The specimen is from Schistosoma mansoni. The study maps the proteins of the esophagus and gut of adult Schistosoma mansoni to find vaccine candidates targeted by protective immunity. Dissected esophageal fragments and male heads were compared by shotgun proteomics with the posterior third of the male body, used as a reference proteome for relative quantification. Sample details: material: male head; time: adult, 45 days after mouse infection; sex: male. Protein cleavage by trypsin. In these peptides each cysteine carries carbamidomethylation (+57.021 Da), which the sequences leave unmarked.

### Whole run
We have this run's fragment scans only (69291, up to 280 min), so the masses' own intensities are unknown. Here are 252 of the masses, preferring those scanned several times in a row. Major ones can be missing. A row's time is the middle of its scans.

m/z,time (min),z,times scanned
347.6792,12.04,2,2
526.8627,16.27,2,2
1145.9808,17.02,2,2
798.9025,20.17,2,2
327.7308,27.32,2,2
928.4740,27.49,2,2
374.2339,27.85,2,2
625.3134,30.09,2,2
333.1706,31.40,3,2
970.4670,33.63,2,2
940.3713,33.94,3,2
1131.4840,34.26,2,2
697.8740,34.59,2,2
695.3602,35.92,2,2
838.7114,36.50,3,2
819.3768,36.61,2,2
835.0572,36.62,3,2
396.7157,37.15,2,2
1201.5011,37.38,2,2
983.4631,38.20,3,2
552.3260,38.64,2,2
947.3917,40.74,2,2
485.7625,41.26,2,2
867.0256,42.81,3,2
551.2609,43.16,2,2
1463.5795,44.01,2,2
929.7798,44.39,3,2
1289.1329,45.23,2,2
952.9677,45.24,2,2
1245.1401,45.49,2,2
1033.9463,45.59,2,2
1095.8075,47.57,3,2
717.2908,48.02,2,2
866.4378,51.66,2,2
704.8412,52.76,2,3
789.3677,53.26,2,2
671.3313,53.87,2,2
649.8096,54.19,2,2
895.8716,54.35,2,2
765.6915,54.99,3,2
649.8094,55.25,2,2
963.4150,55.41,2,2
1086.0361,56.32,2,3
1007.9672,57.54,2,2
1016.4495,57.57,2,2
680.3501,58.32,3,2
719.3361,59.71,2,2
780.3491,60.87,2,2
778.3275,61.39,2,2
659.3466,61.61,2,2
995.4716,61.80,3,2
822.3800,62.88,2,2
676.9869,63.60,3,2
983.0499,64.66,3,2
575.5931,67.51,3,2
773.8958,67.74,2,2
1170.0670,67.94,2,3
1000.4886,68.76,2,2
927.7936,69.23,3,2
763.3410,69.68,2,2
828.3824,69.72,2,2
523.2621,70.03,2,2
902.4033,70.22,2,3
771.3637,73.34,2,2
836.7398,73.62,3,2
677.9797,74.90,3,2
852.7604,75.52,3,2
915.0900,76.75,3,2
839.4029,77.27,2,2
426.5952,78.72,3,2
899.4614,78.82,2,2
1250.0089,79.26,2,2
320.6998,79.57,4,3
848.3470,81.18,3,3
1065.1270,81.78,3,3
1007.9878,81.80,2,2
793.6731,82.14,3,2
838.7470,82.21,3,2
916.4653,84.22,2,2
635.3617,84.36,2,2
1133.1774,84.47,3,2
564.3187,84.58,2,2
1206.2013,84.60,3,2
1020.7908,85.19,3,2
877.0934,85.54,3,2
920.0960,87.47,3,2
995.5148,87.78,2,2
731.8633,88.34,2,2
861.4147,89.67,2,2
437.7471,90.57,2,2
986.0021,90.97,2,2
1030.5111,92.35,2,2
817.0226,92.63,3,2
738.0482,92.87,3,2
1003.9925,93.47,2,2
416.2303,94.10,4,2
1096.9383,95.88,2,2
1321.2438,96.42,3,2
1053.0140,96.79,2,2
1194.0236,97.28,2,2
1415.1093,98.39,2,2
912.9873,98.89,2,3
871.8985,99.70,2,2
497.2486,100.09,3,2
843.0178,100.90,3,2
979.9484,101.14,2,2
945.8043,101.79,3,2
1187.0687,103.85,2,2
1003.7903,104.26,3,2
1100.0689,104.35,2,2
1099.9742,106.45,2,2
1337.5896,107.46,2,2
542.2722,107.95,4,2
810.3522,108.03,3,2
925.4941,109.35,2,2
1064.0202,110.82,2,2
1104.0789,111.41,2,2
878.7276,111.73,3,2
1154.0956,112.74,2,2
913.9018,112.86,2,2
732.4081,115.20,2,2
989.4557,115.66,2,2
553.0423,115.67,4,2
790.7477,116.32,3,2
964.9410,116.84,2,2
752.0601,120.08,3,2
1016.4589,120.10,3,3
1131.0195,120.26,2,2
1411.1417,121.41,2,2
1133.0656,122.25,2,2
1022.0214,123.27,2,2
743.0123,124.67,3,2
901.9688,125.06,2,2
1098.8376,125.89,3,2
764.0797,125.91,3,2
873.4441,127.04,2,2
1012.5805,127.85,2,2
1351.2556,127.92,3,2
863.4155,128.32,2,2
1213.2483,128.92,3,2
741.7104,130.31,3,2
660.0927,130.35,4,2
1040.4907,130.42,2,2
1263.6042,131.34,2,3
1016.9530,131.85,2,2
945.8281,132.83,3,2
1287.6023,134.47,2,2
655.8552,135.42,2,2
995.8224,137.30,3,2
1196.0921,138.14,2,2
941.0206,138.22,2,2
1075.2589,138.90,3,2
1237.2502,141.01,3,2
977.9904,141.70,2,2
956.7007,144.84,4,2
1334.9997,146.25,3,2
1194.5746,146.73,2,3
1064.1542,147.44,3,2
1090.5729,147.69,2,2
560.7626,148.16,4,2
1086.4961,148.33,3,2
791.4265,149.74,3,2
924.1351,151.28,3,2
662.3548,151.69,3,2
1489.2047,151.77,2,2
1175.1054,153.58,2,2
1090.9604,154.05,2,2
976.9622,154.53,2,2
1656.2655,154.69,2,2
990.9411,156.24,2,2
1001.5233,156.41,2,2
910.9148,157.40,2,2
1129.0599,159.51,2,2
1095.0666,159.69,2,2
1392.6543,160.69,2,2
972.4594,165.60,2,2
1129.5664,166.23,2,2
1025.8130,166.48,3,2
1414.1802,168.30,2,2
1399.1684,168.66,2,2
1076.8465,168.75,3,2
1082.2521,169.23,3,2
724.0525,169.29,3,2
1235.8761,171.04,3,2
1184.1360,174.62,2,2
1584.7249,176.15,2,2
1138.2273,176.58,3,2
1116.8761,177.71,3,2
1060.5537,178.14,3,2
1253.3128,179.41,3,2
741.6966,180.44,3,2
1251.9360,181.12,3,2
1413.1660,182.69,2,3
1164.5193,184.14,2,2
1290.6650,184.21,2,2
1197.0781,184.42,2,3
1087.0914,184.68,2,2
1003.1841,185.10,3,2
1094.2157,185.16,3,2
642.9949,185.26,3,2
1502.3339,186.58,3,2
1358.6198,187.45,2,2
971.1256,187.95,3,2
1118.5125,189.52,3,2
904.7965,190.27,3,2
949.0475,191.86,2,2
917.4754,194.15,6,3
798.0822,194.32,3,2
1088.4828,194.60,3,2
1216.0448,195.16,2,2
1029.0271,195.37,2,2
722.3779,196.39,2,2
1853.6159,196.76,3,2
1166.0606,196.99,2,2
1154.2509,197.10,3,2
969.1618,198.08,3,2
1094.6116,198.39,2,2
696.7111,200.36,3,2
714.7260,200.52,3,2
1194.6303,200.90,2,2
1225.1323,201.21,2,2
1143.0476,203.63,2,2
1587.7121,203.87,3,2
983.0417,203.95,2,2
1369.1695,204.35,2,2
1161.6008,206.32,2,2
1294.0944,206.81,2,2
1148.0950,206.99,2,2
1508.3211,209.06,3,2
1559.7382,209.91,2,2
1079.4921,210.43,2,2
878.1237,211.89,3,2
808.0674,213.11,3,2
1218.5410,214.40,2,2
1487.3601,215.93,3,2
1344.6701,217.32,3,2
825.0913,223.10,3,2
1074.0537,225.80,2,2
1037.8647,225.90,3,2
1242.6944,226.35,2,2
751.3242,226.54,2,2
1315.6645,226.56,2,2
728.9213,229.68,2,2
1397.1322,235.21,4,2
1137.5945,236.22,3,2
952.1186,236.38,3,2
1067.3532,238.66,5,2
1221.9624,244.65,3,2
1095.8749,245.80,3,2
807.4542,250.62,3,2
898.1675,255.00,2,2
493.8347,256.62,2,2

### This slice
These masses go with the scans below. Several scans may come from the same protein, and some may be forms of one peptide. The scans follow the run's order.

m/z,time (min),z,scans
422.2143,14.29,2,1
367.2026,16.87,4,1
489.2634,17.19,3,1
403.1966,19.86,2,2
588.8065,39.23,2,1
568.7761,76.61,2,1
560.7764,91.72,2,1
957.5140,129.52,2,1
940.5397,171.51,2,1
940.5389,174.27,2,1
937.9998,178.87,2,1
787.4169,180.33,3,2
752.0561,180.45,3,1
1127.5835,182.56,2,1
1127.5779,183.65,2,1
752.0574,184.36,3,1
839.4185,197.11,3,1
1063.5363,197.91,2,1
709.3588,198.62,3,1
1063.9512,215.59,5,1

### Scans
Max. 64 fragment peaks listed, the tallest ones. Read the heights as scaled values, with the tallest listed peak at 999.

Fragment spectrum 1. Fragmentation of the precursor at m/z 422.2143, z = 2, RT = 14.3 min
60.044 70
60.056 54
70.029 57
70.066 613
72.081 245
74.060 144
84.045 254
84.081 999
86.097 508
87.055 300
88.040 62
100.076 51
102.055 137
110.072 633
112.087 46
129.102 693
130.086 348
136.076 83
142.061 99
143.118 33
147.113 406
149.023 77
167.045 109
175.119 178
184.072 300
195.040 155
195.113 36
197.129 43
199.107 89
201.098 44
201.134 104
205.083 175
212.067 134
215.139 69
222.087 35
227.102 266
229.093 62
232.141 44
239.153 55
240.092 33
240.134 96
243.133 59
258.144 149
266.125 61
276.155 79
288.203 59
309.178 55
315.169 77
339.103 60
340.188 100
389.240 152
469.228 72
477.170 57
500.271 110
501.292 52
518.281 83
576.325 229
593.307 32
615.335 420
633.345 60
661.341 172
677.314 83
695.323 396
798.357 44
Shortlist:
* NNPELEK (secure, 98%)
From: F-ATPase gamma subunit (G4LVB6)
Peak assignments:
Imm-P: 70.07
Imm-E-H2O: 84.05
Imm-K-NH3: 84.08
Imm-L/I: 86.10
a1: 87.06
Imm-E: 102.06
y1-H2O: 129.10
y1-NH3: 130.09
y1: 147.11
a2: 201.10
b2-NH3: 212.07
b2: 229.09
y2-H2O: 258.14
y2: 276.16
internal PEL: 340.19
y3: 389.24
internal PELE: 469.23
y4-H2O: 500.27
y4: 518.28
y5: 615.34

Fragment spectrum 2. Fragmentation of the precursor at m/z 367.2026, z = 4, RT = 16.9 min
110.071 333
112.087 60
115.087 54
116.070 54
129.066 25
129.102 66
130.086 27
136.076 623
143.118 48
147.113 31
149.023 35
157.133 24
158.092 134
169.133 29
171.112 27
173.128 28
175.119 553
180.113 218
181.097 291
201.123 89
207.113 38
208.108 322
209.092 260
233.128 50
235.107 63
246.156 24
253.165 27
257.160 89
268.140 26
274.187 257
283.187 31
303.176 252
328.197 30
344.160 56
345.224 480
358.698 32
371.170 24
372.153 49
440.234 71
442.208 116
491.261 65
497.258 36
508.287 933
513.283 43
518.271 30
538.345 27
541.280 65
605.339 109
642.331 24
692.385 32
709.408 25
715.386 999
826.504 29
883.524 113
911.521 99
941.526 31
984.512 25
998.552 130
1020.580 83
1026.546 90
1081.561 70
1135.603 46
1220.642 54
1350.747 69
Shortlist:
* DLRPARPYGHGAR (probable, 90%)
From: F-ATPase gamma subunit (G4LVB6)
Peak assignments:
Imm-H: 110.07
Imm-R-NH3: 112.09
Imm-Y: 136.08
y1-NH3: 158.09
y1: 175.12
a2: 201.12
b4-NH3++: 233.13
y2: 246.16
y3: 303.18
y4: 440.23
y5: 497.26
y10++: 541.28
internal PARPYG: 642.33
b6-NH3: 692.39
b6: 709.41
y9: 984.51
a9: 998.55
b9: 1026.55
y10: 1081.56
y12: 1350.75

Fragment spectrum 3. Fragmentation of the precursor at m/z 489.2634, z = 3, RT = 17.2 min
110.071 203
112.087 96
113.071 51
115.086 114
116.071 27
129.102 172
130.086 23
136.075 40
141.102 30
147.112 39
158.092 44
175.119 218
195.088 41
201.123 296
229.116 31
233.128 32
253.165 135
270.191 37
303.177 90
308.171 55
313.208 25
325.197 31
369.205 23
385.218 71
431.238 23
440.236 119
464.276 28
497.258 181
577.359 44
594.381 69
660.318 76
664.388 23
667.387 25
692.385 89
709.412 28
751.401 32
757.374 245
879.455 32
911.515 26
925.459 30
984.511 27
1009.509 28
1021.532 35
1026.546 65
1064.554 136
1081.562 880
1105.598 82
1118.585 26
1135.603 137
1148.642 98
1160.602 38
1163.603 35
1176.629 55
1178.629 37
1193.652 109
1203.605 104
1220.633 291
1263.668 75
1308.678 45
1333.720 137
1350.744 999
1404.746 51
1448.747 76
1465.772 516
The same neutral mass as scan 2, at another charge and at about the same time. Recurring here: scan 2's b9, y1, y3, y4, y5, y9, y10 and y12.
Shortlist:
* DLRPARPYGHGAR (secure, 99%)
From: F-ATPase gamma subunit (G4LVB6)
Peak assignments:
Imm-H: 110.07
Imm-R-NH3: 112.09
Imm-Y: 136.08
y1-NH3: 158.09
y1: 175.12
internal GH: 195.09
a2: 201.12
b2: 229.12
b4-NH3++: 233.13
internal LR: 270.19
y3: 303.18
internal RPA: 325.20
b3: 385.22
y4: 440.24
y5: 497.26
y6: 660.32
b6-NH3: 692.39
b6: 709.41
y7: 757.37
y9: 984.51
b9-NH3: 1009.51
b9: 1026.55
y10: 1081.56
a10: 1135.60
b10: 1163.60
b11-NH3: 1203.61
b11: 1220.63
y12-NH3: 1333.72
y12: 1350.74
precursor: 1465.77

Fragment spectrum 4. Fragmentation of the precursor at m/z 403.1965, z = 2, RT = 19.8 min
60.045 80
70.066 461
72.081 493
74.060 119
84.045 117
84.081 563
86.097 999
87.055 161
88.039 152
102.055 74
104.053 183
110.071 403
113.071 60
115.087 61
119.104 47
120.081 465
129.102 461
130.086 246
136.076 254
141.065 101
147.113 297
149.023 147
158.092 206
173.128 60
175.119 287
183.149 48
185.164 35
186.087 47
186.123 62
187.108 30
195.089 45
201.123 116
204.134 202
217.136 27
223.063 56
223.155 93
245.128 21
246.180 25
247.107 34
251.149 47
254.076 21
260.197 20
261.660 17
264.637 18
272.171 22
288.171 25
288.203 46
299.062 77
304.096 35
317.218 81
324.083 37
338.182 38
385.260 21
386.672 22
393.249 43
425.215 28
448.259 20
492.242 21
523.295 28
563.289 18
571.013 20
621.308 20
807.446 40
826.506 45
Shortlist:
* NAGDMLGK (secure, 99%)
From: F-ATPase gamma subunit (G4LVB6)
Peak assignments:
Imm-K-NH3: 84.08
Imm-L/I: 86.10
a1: 87.06
Imm-D: 88.04
Imm-M: 104.05
y1-H2O: 129.10
y1-NH3: 130.09
y1: 147.11
a2: 158.09
b2: 186.09
y2-H2O: 186.12
y2-NH3: 187.11
y2: 204.13
internal GDM: 304.10
y3: 317.22
y4: 448.26
y5: 563.29

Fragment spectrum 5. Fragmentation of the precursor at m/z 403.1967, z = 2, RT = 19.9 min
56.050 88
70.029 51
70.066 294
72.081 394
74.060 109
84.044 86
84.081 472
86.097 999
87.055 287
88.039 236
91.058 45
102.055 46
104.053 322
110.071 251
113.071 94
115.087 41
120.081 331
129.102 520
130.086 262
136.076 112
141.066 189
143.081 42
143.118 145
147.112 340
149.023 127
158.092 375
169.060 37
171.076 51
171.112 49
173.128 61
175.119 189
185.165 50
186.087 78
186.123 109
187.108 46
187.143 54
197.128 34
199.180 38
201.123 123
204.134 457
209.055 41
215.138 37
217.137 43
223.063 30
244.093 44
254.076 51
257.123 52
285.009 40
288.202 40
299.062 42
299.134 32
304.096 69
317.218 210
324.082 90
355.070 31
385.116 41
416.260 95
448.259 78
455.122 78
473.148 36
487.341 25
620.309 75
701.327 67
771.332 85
Same precursor as scan 4 and at about the same time. Recurring here: that scan's b2, y1, y2, y3 and y4.
Shortlist:
* NAGDMLGK (secure, 99%)
From: F-ATPase gamma subunit (G4LVB6)
Peak assignments:
Imm-K-NH3: 84.08
Imm-L/I: 86.10
a1: 87.06
Imm-D: 88.04
Imm-M: 104.05
y1-H2O: 129.10
y1-NH3: 130.09
y1: 147.11
a2: 158.09
b2-NH3: 169.06
b2: 186.09
y2-H2O: 186.12
y2-NH3: 187.11
y2: 204.13
internal AGD: 244.09
internal GDM: 304.10
y3: 317.22
y4: 448.26
y6: 620.31

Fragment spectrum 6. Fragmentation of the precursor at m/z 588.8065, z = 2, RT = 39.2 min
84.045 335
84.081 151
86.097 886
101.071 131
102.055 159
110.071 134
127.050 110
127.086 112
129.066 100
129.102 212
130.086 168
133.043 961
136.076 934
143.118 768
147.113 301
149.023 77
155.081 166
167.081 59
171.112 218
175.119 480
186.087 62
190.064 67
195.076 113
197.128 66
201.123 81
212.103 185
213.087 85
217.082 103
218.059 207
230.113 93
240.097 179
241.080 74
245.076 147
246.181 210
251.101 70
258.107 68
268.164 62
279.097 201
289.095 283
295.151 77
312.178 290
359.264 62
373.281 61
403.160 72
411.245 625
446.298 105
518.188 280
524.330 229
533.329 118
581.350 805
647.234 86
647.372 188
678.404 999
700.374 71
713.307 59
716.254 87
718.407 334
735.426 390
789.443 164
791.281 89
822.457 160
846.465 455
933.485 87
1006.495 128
Shortlist:
* GLCGAANSSIVK (secure, 99%)
From: F-ATPase gamma subunit (G4LVB6)
Peak assignments:
Imm-K-NH3: 84.08
Imm-L/I: 86.10
y1-H2O: 129.10
y1-NH3: 130.09
Imm-C(cam): 133.04
a2: 143.12
y1: 147.11
b2: 171.11
y2: 246.18
internal CGA: 289.10
y3: 359.26
y4: 446.30
y5: 533.33
y6: 647.37
b8-H2O: 713.31
y7: 718.41
y8: 789.44
y9: 846.47
y10: 1006.50

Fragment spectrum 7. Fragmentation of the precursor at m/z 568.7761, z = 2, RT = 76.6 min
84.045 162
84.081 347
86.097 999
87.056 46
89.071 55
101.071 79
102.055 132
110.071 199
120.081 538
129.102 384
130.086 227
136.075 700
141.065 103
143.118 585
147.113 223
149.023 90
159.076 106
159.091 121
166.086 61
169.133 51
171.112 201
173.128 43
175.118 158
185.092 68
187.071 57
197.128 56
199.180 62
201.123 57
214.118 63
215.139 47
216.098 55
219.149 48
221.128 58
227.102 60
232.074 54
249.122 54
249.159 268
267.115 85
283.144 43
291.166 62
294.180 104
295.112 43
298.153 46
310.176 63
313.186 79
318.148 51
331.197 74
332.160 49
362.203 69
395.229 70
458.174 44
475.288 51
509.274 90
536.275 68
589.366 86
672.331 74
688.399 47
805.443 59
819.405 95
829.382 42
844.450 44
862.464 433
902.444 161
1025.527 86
Shortlist:
* AVM[Oxidation]FYNTFK (secure, 99%)
From: F-ATPase gamma subunit (G4LVB6)
Peak assignments:
Imm-K-NH3: 84.08
Imm-N: 87.06
Imm-F: 120.08
y1-H2O: 129.10
y1-NH3: 130.09
Imm-Y: 136.08
a2: 143.12
y1: 147.11
b2: 171.11
y2: 294.18
b3: 318.15
y3: 395.23
internal M[Oxidation]FY: 458.17
y4: 509.27
y5: 672.33
y6: 819.41
y7-CH4SO: 902.44
Further peaks fit a co-eluting peptide: TTFVNVIASGK, charge 2, m/z 568.82; its peaks: y3 291.17, y4 362.20, y5 475.29, y7 688.40

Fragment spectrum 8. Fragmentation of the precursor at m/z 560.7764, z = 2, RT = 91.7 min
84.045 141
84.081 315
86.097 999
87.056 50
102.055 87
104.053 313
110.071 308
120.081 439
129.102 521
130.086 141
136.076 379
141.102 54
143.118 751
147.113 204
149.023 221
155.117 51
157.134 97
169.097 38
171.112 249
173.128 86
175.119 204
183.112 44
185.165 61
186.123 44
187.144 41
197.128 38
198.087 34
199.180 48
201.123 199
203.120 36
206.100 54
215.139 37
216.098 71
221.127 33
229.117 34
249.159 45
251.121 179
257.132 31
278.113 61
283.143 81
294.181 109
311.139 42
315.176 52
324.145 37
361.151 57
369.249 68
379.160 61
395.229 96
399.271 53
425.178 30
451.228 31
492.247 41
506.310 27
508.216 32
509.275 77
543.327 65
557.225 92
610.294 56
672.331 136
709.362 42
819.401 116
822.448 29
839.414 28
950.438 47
Compared with scan 7, this peptide measures about 16.00 Da lighter. Shared peaks include that scan's b2, y1, y2, y3, y4, y5 and y6.
Shortlist:
* AVMFYNTFK (secure, 99%)
From: F-ATPase gamma subunit (G4LVB6)
Peak assignments:
Imm-K-NH3: 84.08
Imm-N: 87.06
Imm-M: 104.05
Imm-F: 120.08
y1-H2O: 129.10
y1-NH3: 130.09
Imm-Y: 136.08
a2: 143.12
y1: 147.11
b2: 171.11
y2: 294.18
internal YNT-H2O: 361.15
internal YNT: 379.16
y3: 395.23
internal FYN: 425.18
y4-NH3: 492.25
y4: 509.28
y5: 672.33
y6: 819.40
y7: 950.44

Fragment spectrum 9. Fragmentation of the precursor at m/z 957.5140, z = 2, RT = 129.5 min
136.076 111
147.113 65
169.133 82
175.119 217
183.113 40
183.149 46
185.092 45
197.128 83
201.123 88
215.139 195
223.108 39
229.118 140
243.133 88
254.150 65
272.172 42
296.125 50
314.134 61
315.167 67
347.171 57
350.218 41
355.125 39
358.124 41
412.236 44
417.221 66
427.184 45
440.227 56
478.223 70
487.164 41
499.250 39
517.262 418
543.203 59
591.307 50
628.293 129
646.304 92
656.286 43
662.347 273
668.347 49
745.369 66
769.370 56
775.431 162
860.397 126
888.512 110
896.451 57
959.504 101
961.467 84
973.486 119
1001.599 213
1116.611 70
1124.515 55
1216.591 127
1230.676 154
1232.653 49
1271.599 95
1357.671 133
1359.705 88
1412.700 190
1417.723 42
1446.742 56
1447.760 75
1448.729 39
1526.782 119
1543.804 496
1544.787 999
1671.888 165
Shortlist:
* EIKPSENDLLIAITSDR (secure, 99%)
From: F-ATPase gamma subunit (G4LVB6)
Peak assignments:
y1: 175.12
a2: 215.14
b2: 243.13
internal PSE-H2O: 296.13
internal PSE: 314.13
y4: 478.22
internal PSEND: 543.20
y5: 591.31
internal PSENDL: 656.29
y6: 662.35
y7: 775.43
y8: 888.51
y9: 1001.60
y10: 1116.61
y11: 1230.68
y12: 1359.71
y13: 1446.74
y14-NH3: 1526.78
y14: 1543.80
y15: 1671.89
Further peaks fit a co-eluting peptide: LDSSTPVGWIDVEPSEGK, charge 2, m/z 958.47; its peaks: y1 147.11, b2 229.12, y5 517.26, y6 646.30, y7 745.37, y8 860.40, y9 973.49, y13 1412.70

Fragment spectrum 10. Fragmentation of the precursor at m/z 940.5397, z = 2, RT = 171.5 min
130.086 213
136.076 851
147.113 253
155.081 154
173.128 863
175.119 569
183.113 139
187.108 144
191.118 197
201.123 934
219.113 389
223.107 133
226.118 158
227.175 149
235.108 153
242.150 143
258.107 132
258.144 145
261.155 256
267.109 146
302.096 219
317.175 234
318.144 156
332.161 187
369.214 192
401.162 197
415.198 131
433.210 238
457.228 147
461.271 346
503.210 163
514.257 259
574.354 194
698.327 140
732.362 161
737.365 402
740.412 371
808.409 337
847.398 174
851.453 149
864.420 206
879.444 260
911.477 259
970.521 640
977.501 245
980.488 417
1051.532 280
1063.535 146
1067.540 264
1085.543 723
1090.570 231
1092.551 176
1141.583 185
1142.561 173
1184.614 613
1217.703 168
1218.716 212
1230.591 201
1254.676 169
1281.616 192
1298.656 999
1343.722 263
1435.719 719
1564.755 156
Shortlist:
* TVVSYITTSQLLLSLNK (probable, 90%)
From: F-ATPase gamma subunit (G4LVB6)
Peak assignments:
y1-NH3: 130.09
Imm-Y: 136.08
y1: 147.11
a2: 173.13
b2-H2O: 183.11
b2: 201.12
y2: 261.16
b4-H2O: 369.21
y4: 461.27
y5: 574.35
b10-NH3: 1063.54
y11: 1217.70
y11 isotope: 1218.72

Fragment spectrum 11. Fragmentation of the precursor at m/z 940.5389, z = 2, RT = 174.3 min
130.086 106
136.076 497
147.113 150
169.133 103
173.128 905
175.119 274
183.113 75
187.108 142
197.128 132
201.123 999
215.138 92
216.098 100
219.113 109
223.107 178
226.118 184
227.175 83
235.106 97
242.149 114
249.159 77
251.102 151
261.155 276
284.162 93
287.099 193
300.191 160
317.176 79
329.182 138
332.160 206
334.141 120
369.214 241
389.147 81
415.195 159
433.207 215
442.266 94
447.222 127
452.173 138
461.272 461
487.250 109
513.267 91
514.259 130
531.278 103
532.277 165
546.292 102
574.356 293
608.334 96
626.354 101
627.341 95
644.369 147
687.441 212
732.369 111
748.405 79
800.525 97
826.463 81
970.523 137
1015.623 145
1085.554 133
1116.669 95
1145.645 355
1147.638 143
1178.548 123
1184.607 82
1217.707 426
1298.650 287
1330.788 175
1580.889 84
The same precursor as scan 10, but 3 min later. The peaks in common include scan 10's b2, y1, y2, y4, y5 and y11.
Shortlist:
* TVVSYITTSQLLLSLNK (secure, 99%)
From: F-ATPase gamma subunit (G4LVB6)
Peak assignments:
y1-NH3: 130.09
Imm-Y: 136.08
y1: 147.11
a2: 173.13
b2-H2O: 183.11
internal VS: 187.11
internal IT-H2O: 197.13
b2: 201.12
internal IT: 215.14
internal SQ: 216.10
internal SY-CO: 223.11
internal LL: 227.18
internal QL: 242.15
internal SY: 251.10
y2: 261.16
b3: 300.19
internal SQL: 329.18
b4-H2O: 369.21
internal SQLL: 442.27
y4: 461.27
b5-H2O: 532.28
y5: 574.36
y6: 687.44
y7: 800.53
y9: 1015.62
y10: 1116.67
y11: 1217.71
y12: 1330.79
y14: 1580.89
Further peaks fit a co-eluting peptide: FAVEHNVDMVFASFIR, charge 2, m/z 941.47; its peaks: y1 175.12, b2 219.11, b4 447.22, y8 970.52, y10 1184.61, y11 1298.65

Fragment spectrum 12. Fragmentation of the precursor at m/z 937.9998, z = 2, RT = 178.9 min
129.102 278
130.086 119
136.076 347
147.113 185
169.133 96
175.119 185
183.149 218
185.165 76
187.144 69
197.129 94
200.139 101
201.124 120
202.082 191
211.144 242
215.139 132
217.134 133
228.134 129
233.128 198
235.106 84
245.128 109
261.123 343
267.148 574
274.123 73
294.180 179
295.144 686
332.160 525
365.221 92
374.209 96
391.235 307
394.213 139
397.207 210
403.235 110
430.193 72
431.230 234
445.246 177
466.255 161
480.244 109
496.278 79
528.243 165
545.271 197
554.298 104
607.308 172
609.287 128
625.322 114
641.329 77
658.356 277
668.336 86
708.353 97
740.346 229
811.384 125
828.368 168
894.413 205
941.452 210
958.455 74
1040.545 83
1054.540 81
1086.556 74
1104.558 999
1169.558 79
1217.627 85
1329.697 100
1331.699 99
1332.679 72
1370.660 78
Shortlist:
* IPYAVNIPLGEVEDAFK (secure, 99%)
From: Rhodanese domain-containing protein (G4VPN9)
Peak assignments:
y1-H2O: 129.10
y1-NH3: 130.09
Imm-Y: 136.08
y1: 147.11
a2: 183.15
b2: 211.14
y2: 294.18
internal PYA: 332.16
y3: 365.22
b3: 374.21
internal PLGE: 397.21
internal PYAV: 431.23
b4: 445.25
y4: 480.24
internal PLGEV: 496.28
internal PYAVN: 545.27
y5: 609.29
internal PLGEVE: 625.32
b6-NH3: 641.33
b6: 658.36
y6: 708.35
y8: 894.41
y10-H2O: 1086.56
y10: 1104.56
y11: 1217.63
y12: 1331.70
Further peaks fit a co-eluting peptide: FFVLNSDIICNYPFK, charge 2, m/z 938.96; its peaks: b2 295.14, y3 391.24, b3 394.21, y4 554.30, y5 668.34, y6 828.37, y7 941.45, y8 1054.54, y9 1169.56

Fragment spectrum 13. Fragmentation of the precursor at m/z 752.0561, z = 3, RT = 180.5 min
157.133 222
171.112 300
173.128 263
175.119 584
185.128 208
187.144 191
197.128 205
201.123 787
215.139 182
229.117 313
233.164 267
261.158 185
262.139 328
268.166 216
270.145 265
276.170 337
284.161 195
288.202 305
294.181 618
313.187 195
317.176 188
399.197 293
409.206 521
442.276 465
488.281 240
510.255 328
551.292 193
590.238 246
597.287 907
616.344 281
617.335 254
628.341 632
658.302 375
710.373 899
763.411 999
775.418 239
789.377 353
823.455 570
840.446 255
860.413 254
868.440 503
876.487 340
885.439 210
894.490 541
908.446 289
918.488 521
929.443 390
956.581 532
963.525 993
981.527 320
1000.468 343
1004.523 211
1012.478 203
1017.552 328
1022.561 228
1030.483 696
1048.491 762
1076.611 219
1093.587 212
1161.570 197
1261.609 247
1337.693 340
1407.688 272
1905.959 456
Shortlist:
* KAPTFEDASTIAQAIISTDFK (secure, 99%)
From: F-ATPase gamma subunit (G4LVB6)
Peak assignments:
internal APT: 270.15
y2-H2O: 276.17
y2: 294.18
internal IAQ: 313.19
y3: 409.21
y4: 510.26
y5: 597.29
y6: 710.37
b7: 789.38
y7: 823.46
b8: 860.41
y8-H2O: 876.49
y8: 894.49
b9-H2O: 929.44
b10-H2O: 1030.48
b10: 1048.49
y10: 1093.59
b11: 1161.57
Further peaks fit a co-eluting peptide: DKDLEGPLLFQDSEFIFKD, charge 3, m/z 752.70; its peaks: y2 262.14, b6 658.30, b8 868.44, y7 885.44, b9 981.53, y8 1000.47

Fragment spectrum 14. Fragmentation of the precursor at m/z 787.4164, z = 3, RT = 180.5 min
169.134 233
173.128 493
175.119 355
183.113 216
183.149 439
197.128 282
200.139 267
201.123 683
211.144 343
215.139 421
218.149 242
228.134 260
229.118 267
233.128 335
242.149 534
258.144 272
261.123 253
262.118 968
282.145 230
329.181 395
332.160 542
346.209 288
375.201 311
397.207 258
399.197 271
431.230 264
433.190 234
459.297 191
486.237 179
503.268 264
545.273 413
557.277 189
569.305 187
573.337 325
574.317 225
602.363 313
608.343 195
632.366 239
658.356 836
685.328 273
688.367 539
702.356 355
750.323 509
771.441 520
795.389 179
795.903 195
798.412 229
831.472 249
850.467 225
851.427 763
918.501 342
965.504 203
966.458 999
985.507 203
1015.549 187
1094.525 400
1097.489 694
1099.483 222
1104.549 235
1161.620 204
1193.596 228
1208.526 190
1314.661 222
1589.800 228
Compared with scan 12, the neutral mass is about 485.24 Da heavier. The peaks in common include scan 12's b2 and b6. Moved by the same mass: that scan's y1 to 632.37 (y5 here), y3 to 850.47 (y7 here), y4 to 965.50 (y8 here), y5 to 1094.53 (y9 here), y6 to 1193.60 (y10 here).
Shortlist:
* IPYAVNIPLGEVEDAFKLDEK (probable, 90%)
From: Rhodanese domain-containing protein (G4VPN9)
Peak assignments:
a2: 183.15
b2: 211.14
y2-H2O: 258.14
internal PYA: 332.16
a3: 346.21
internal PLGE: 397.21
internal PYAV: 431.23
internal PYAVN: 545.27
y5: 632.37
b6: 658.36
b7: 771.44
y7: 850.47
y8: 965.50
y18-NH3++: 985.51
y9: 1094.53
y10: 1193.60
y14: 1589.80
Further peaks fit a co-eluting peptide: FNLQAQLTSLQM[Oxidation]DYDNLQAK, charge 3, m/z 786.39; its peaks: y2 218.15, b2 262.12, b3 375.20, y5 573.34, y6 688.37, b6 702.36, y7 851.43, y8 966.46

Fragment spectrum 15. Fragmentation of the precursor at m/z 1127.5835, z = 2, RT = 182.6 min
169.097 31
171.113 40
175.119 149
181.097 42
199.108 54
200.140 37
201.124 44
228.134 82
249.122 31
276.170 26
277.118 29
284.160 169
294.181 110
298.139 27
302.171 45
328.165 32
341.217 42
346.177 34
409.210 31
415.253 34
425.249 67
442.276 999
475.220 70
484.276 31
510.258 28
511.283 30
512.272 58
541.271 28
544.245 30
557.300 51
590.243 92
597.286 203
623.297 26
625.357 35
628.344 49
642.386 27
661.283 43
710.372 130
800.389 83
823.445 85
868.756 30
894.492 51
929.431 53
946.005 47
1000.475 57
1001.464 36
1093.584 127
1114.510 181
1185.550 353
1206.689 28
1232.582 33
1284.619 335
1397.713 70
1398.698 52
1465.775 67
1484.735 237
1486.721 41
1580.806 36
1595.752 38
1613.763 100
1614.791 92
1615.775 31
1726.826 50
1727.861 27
Same neutral mass as scan 13, at another charge, but 2 min later. The peaks in common include that scan's y2, y3, y4, y5, y6, y7, y8 and y10.
Shortlist:
* KAPTFEDASTIAQAIISTDFK (secure, 99%)
From: F-ATPase gamma subunit (G4LVB6)
Peak assignments:
b2: 200.14
y2-H2O: 276.17
y2: 294.18
y3: 409.21
y4: 510.26
y5: 597.29
y6: 710.37
y7: 823.45
y8: 894.49
b9-H2O: 929.43
y10: 1093.58
y11: 1206.69
y14: 1465.78
y15: 1580.81
b17-NH3: 1727.86

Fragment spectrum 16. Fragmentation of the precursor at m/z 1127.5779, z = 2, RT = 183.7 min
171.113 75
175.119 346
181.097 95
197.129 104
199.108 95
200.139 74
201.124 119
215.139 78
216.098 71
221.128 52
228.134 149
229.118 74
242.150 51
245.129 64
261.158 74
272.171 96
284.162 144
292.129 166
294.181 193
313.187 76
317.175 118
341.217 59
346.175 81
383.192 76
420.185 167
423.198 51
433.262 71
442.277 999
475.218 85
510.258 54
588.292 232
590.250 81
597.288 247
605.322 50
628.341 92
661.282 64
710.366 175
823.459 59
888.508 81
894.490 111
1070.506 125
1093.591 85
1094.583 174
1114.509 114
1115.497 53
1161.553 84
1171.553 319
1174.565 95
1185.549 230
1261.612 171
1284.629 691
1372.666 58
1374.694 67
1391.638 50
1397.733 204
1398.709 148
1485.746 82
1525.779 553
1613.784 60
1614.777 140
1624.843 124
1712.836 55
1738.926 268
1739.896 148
The same neutral mass as scan 13, at another charge, but 3 min later. Recurring here: scan 13's y2, y4, y5, y6, y7, y8 and y10.
Shortlist:
* KAPTFEDASTIAQAIISTDFK (probable, 90%)
From: F-ATPase gamma subunit (G4LVB6)
Peak assignments:
b2: 200.14
y2: 294.18
y4: 510.26
y5: 597.29
y6: 710.37
y7: 823.46
y8: 894.49
y10: 1093.59

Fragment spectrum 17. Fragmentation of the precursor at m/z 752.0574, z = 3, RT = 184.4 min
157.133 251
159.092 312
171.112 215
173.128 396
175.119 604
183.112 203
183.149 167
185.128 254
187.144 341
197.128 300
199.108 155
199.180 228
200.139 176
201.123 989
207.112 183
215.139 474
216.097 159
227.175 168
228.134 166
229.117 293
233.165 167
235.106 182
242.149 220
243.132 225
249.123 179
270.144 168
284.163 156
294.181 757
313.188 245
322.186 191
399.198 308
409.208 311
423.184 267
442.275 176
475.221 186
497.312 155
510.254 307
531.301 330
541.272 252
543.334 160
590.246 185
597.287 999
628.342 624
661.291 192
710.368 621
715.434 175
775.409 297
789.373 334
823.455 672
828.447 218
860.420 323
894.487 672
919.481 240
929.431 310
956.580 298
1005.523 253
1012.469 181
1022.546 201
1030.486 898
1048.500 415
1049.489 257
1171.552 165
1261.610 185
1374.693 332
The same neutral mass as scan 15, at another charge, but 2 min later. Shared peaks include scan 15's b2, y2, y3, y4, y5, y6, y7 and y8.
Shortlist:
* KAPTFEDASTIAQAIISTDFK (secure, 99%)
From: F-ATPase gamma subunit (G4LVB6)
Peak assignments:
b2-NH3: 183.11
b2: 200.14
internal APT: 270.14
y2: 294.18
internal IAQ: 313.19
y3: 409.21
internal PTFE: 475.22
y4: 510.25
internal PTFED: 590.25
y5: 597.29
y6: 710.37
b7: 789.37
y7: 823.46
b8: 860.42
y8: 894.49
b9-H2O: 929.43
y9-NH3: 1005.52
y9: 1022.55
b10-H2O: 1030.49
b10: 1048.50

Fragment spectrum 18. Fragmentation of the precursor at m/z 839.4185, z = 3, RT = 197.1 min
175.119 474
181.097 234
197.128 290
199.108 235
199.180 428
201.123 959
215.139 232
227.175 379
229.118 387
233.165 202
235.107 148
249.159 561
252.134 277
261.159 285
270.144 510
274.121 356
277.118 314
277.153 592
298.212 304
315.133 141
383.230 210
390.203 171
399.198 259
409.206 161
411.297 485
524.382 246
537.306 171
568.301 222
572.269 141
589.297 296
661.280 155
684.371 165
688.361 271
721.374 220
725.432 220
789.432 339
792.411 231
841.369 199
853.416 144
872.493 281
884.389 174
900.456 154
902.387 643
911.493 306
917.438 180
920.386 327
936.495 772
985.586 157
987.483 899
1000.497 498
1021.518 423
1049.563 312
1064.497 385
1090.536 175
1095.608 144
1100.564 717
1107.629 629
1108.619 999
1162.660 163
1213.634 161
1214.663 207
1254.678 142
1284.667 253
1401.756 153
Shortlist:
* APTFEDASTIAQAIISTDFKFDK (probable, 90%)
From: F-ATPase gamma subunit (G4LVB6)
Peak assignments:
b3-H2O: 252.13
b3: 270.14
internal AII: 298.21
b4-H2O: 399.20
y3: 409.21
y4: 537.31
b6: 661.28
y5: 684.37
y7: 900.46
b9-H2O: 902.39
b9: 920.39
y8: 987.48
y9: 1100.56
y10: 1213.63
y11: 1284.67

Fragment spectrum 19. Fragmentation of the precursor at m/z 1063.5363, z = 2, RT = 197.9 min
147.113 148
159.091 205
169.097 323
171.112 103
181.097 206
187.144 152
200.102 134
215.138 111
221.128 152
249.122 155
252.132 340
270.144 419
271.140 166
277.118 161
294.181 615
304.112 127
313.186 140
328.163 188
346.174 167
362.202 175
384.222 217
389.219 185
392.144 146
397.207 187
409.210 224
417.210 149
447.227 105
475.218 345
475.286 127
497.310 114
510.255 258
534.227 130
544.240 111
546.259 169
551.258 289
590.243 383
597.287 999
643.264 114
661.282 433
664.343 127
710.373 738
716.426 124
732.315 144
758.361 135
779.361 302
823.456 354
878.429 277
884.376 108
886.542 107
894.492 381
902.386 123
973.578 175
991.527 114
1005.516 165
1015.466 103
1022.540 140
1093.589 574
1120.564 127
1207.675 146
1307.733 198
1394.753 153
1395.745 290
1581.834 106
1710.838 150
Against scan 16, the neutral mass is about 128.08 Da lighter. Recurring here: that scan's y2, y4, y5, y6, y7, y8 and y10.
Shortlist:
* APTFEDASTIAQAIISTDFK (secure, 99%)
From: F-ATPase gamma subunit (G4LVB6)
Peak assignments:
y1: 147.11
b2: 169.10
internal TI-CO: 187.14
internal AQ: 200.10
internal TI: 215.14
internal TF-CO: 221.13
internal TF: 249.12
b3-H2O: 252.13
b3: 270.14
internal AQA: 271.14
internal FE: 277.12
y2: 294.18
internal STD: 304.11
internal IAQ: 313.19
internal PTF-H2O: 328.16
internal PTF: 346.17
internal IAQA: 384.22
a4: 389.22
internal FED: 392.14
y3: 409.21
b4: 417.21
internal PTFE: 475.22
y4: 510.26
b5: 546.26
internal PTFED: 590.24
y5: 597.29
b6: 661.28
y6: 710.37
b7: 732.32
y7: 823.46
y8: 894.49
b9-H2O: 902.39
y9-NH3: 1005.52
b10-H2O: 1015.47
y9: 1022.54
y10: 1093.59
y13: 1394.75

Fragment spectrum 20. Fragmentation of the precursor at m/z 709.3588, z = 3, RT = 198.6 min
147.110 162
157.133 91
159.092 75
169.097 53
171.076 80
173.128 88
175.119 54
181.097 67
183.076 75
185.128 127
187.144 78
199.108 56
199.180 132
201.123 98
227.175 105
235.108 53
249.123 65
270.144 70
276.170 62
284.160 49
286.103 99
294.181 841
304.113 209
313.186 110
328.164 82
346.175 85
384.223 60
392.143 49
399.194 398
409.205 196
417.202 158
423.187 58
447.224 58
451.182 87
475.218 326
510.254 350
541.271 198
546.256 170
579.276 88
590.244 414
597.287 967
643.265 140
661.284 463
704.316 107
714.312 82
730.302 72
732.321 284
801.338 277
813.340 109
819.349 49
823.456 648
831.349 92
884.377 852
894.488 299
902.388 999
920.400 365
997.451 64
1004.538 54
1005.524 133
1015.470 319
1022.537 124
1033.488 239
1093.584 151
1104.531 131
The same neutral mass as scan 19, at another charge. Recurring here: that scan's y2, y3, y4, y5, y7, y8, y9 and y10.
Shortlist:
* APTFEDASTIAQAIISTDFK (secure, 98%)
From: F-ATPase gamma subunit (G4LVB6)
Peak assignments:
internal IA-CO: 157.13
b2: 169.10
internal IS-CO: 173.13
internal PT-H2O: 181.10
internal IA: 185.13
internal PT: 199.11
internal II-CO: 199.18
internal IS: 201.12
internal II: 227.18
internal TF: 249.12
b3: 270.14
y2-H2O: 276.17
internal STD-H2O: 286.10
y2: 294.18
internal STD: 304.11
internal IAQ: 313.19
internal PTF-H2O: 328.16
internal PTF: 346.18
internal IAQA: 384.22
internal FED: 392.14
y3: 409.21
internal STDF: 451.18
internal PTFE: 475.22
y4: 510.25
b5: 546.26
y5-H2O: 579.28
internal PTFED: 590.24
y5: 597.29
b6-H2O: 643.27
b6: 661.28
b7-H2O: 714.31
b7: 732.32
b8-H2O: 801.34
b8: 819.35
y7: 823.46
y8: 894.49
b9-H2O: 902.39
b9: 920.40
y9-H2O: 1004.54
y9-NH3: 1005.52
b10-H2O: 1015.47
y9: 1022.54
b10: 1033.49
y10: 1093.58
b11: 1104.53

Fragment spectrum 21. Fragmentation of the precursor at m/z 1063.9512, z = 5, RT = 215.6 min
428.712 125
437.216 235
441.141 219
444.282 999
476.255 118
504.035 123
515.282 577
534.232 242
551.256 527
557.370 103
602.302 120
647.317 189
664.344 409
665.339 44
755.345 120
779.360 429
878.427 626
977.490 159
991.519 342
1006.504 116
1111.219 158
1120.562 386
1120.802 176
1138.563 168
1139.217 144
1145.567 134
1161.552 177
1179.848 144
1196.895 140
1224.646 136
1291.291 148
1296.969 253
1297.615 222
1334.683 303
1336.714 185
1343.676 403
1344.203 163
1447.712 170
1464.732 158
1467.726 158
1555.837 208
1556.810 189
Shortlist: none found

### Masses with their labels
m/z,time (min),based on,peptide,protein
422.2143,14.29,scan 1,NNPELEK,F-ATPase gamma subunit (G4LVB6)
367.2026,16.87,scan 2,DLRPARPYGHGAR,F-ATPase gamma subunit (G4LVB6)
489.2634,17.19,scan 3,DLRPARPYGHGAR,F-ATPase gamma subunit (G4LVB6)
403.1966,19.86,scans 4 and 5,NAGDMLGK,F-ATPase gamma subunit (G4LVB6)
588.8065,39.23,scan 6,GLCGAANSSIVK,F-ATPase gamma subunit (G4LVB6)
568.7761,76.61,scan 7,AVM[Oxidation]FYNTFK,F-ATPase gamma subunit (G4LVB6)
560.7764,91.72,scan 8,AVMFYNTFK,F-ATPase gamma subunit (G4LVB6)
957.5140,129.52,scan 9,EIKPSENDLLIAITSDR,F-ATPase gamma subunit (G4LVB6)
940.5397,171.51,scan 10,TVVSYITTSQLLLSLNK,F-ATPase gamma subunit (G4LVB6)
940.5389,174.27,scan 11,TVVSYITTSQLLLSLNK,F-ATPase gamma subunit (G4LVB6)
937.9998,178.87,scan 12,IPYAVNIPLGEVEDAFK,Rhodanese domain-containing protein (G4VPN9)
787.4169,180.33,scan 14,IPYAVNIPLGEVEDAFKLDEK,Rhodanese domain-containing protein (G4VPN9)
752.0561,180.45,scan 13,KAPTFEDASTIAQAIISTDFK,F-ATPase gamma subunit (G4LVB6)
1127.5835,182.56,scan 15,KAPTFEDASTIAQAIISTDFK,F-ATPase gamma subunit (G4LVB6)
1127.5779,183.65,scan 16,KAPTFEDASTIAQAIISTDFK,F-ATPase gamma subunit (G4LVB6)
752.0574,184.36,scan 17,KAPTFEDASTIAQAIISTDFK,F-ATPase gamma subunit (G4LVB6)
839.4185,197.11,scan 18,APTFEDASTIAQAIISTDFKFDK,F-ATPase gamma subunit (G4LVB6)
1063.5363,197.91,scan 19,APTFEDASTIAQAIISTDFK,F-ATPase gamma subunit (G4LVB6)
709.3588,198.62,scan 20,APTFEDASTIAQAIISTDFK,F-ATPase gamma subunit (G4LVB6)
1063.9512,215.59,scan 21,not assigned,-

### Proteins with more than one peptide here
- Scans 1, 2, 3, 4, 5, 6, 7, 8, 9, 10, 11, 13, 15, 16, 17, 18, 19 and 20: 10 peptides of F-ATPase gamma subunit (G4LVB6). These scans cover residues 55-67, 79-107, 115-121, 154-203 and 258-265 of its 292 residues.
- Scans 12 and 14: 2 peptides of Rhodanese domain-containing protein (G4VPN9). These scans cover residues 80-100 of its 160 residues.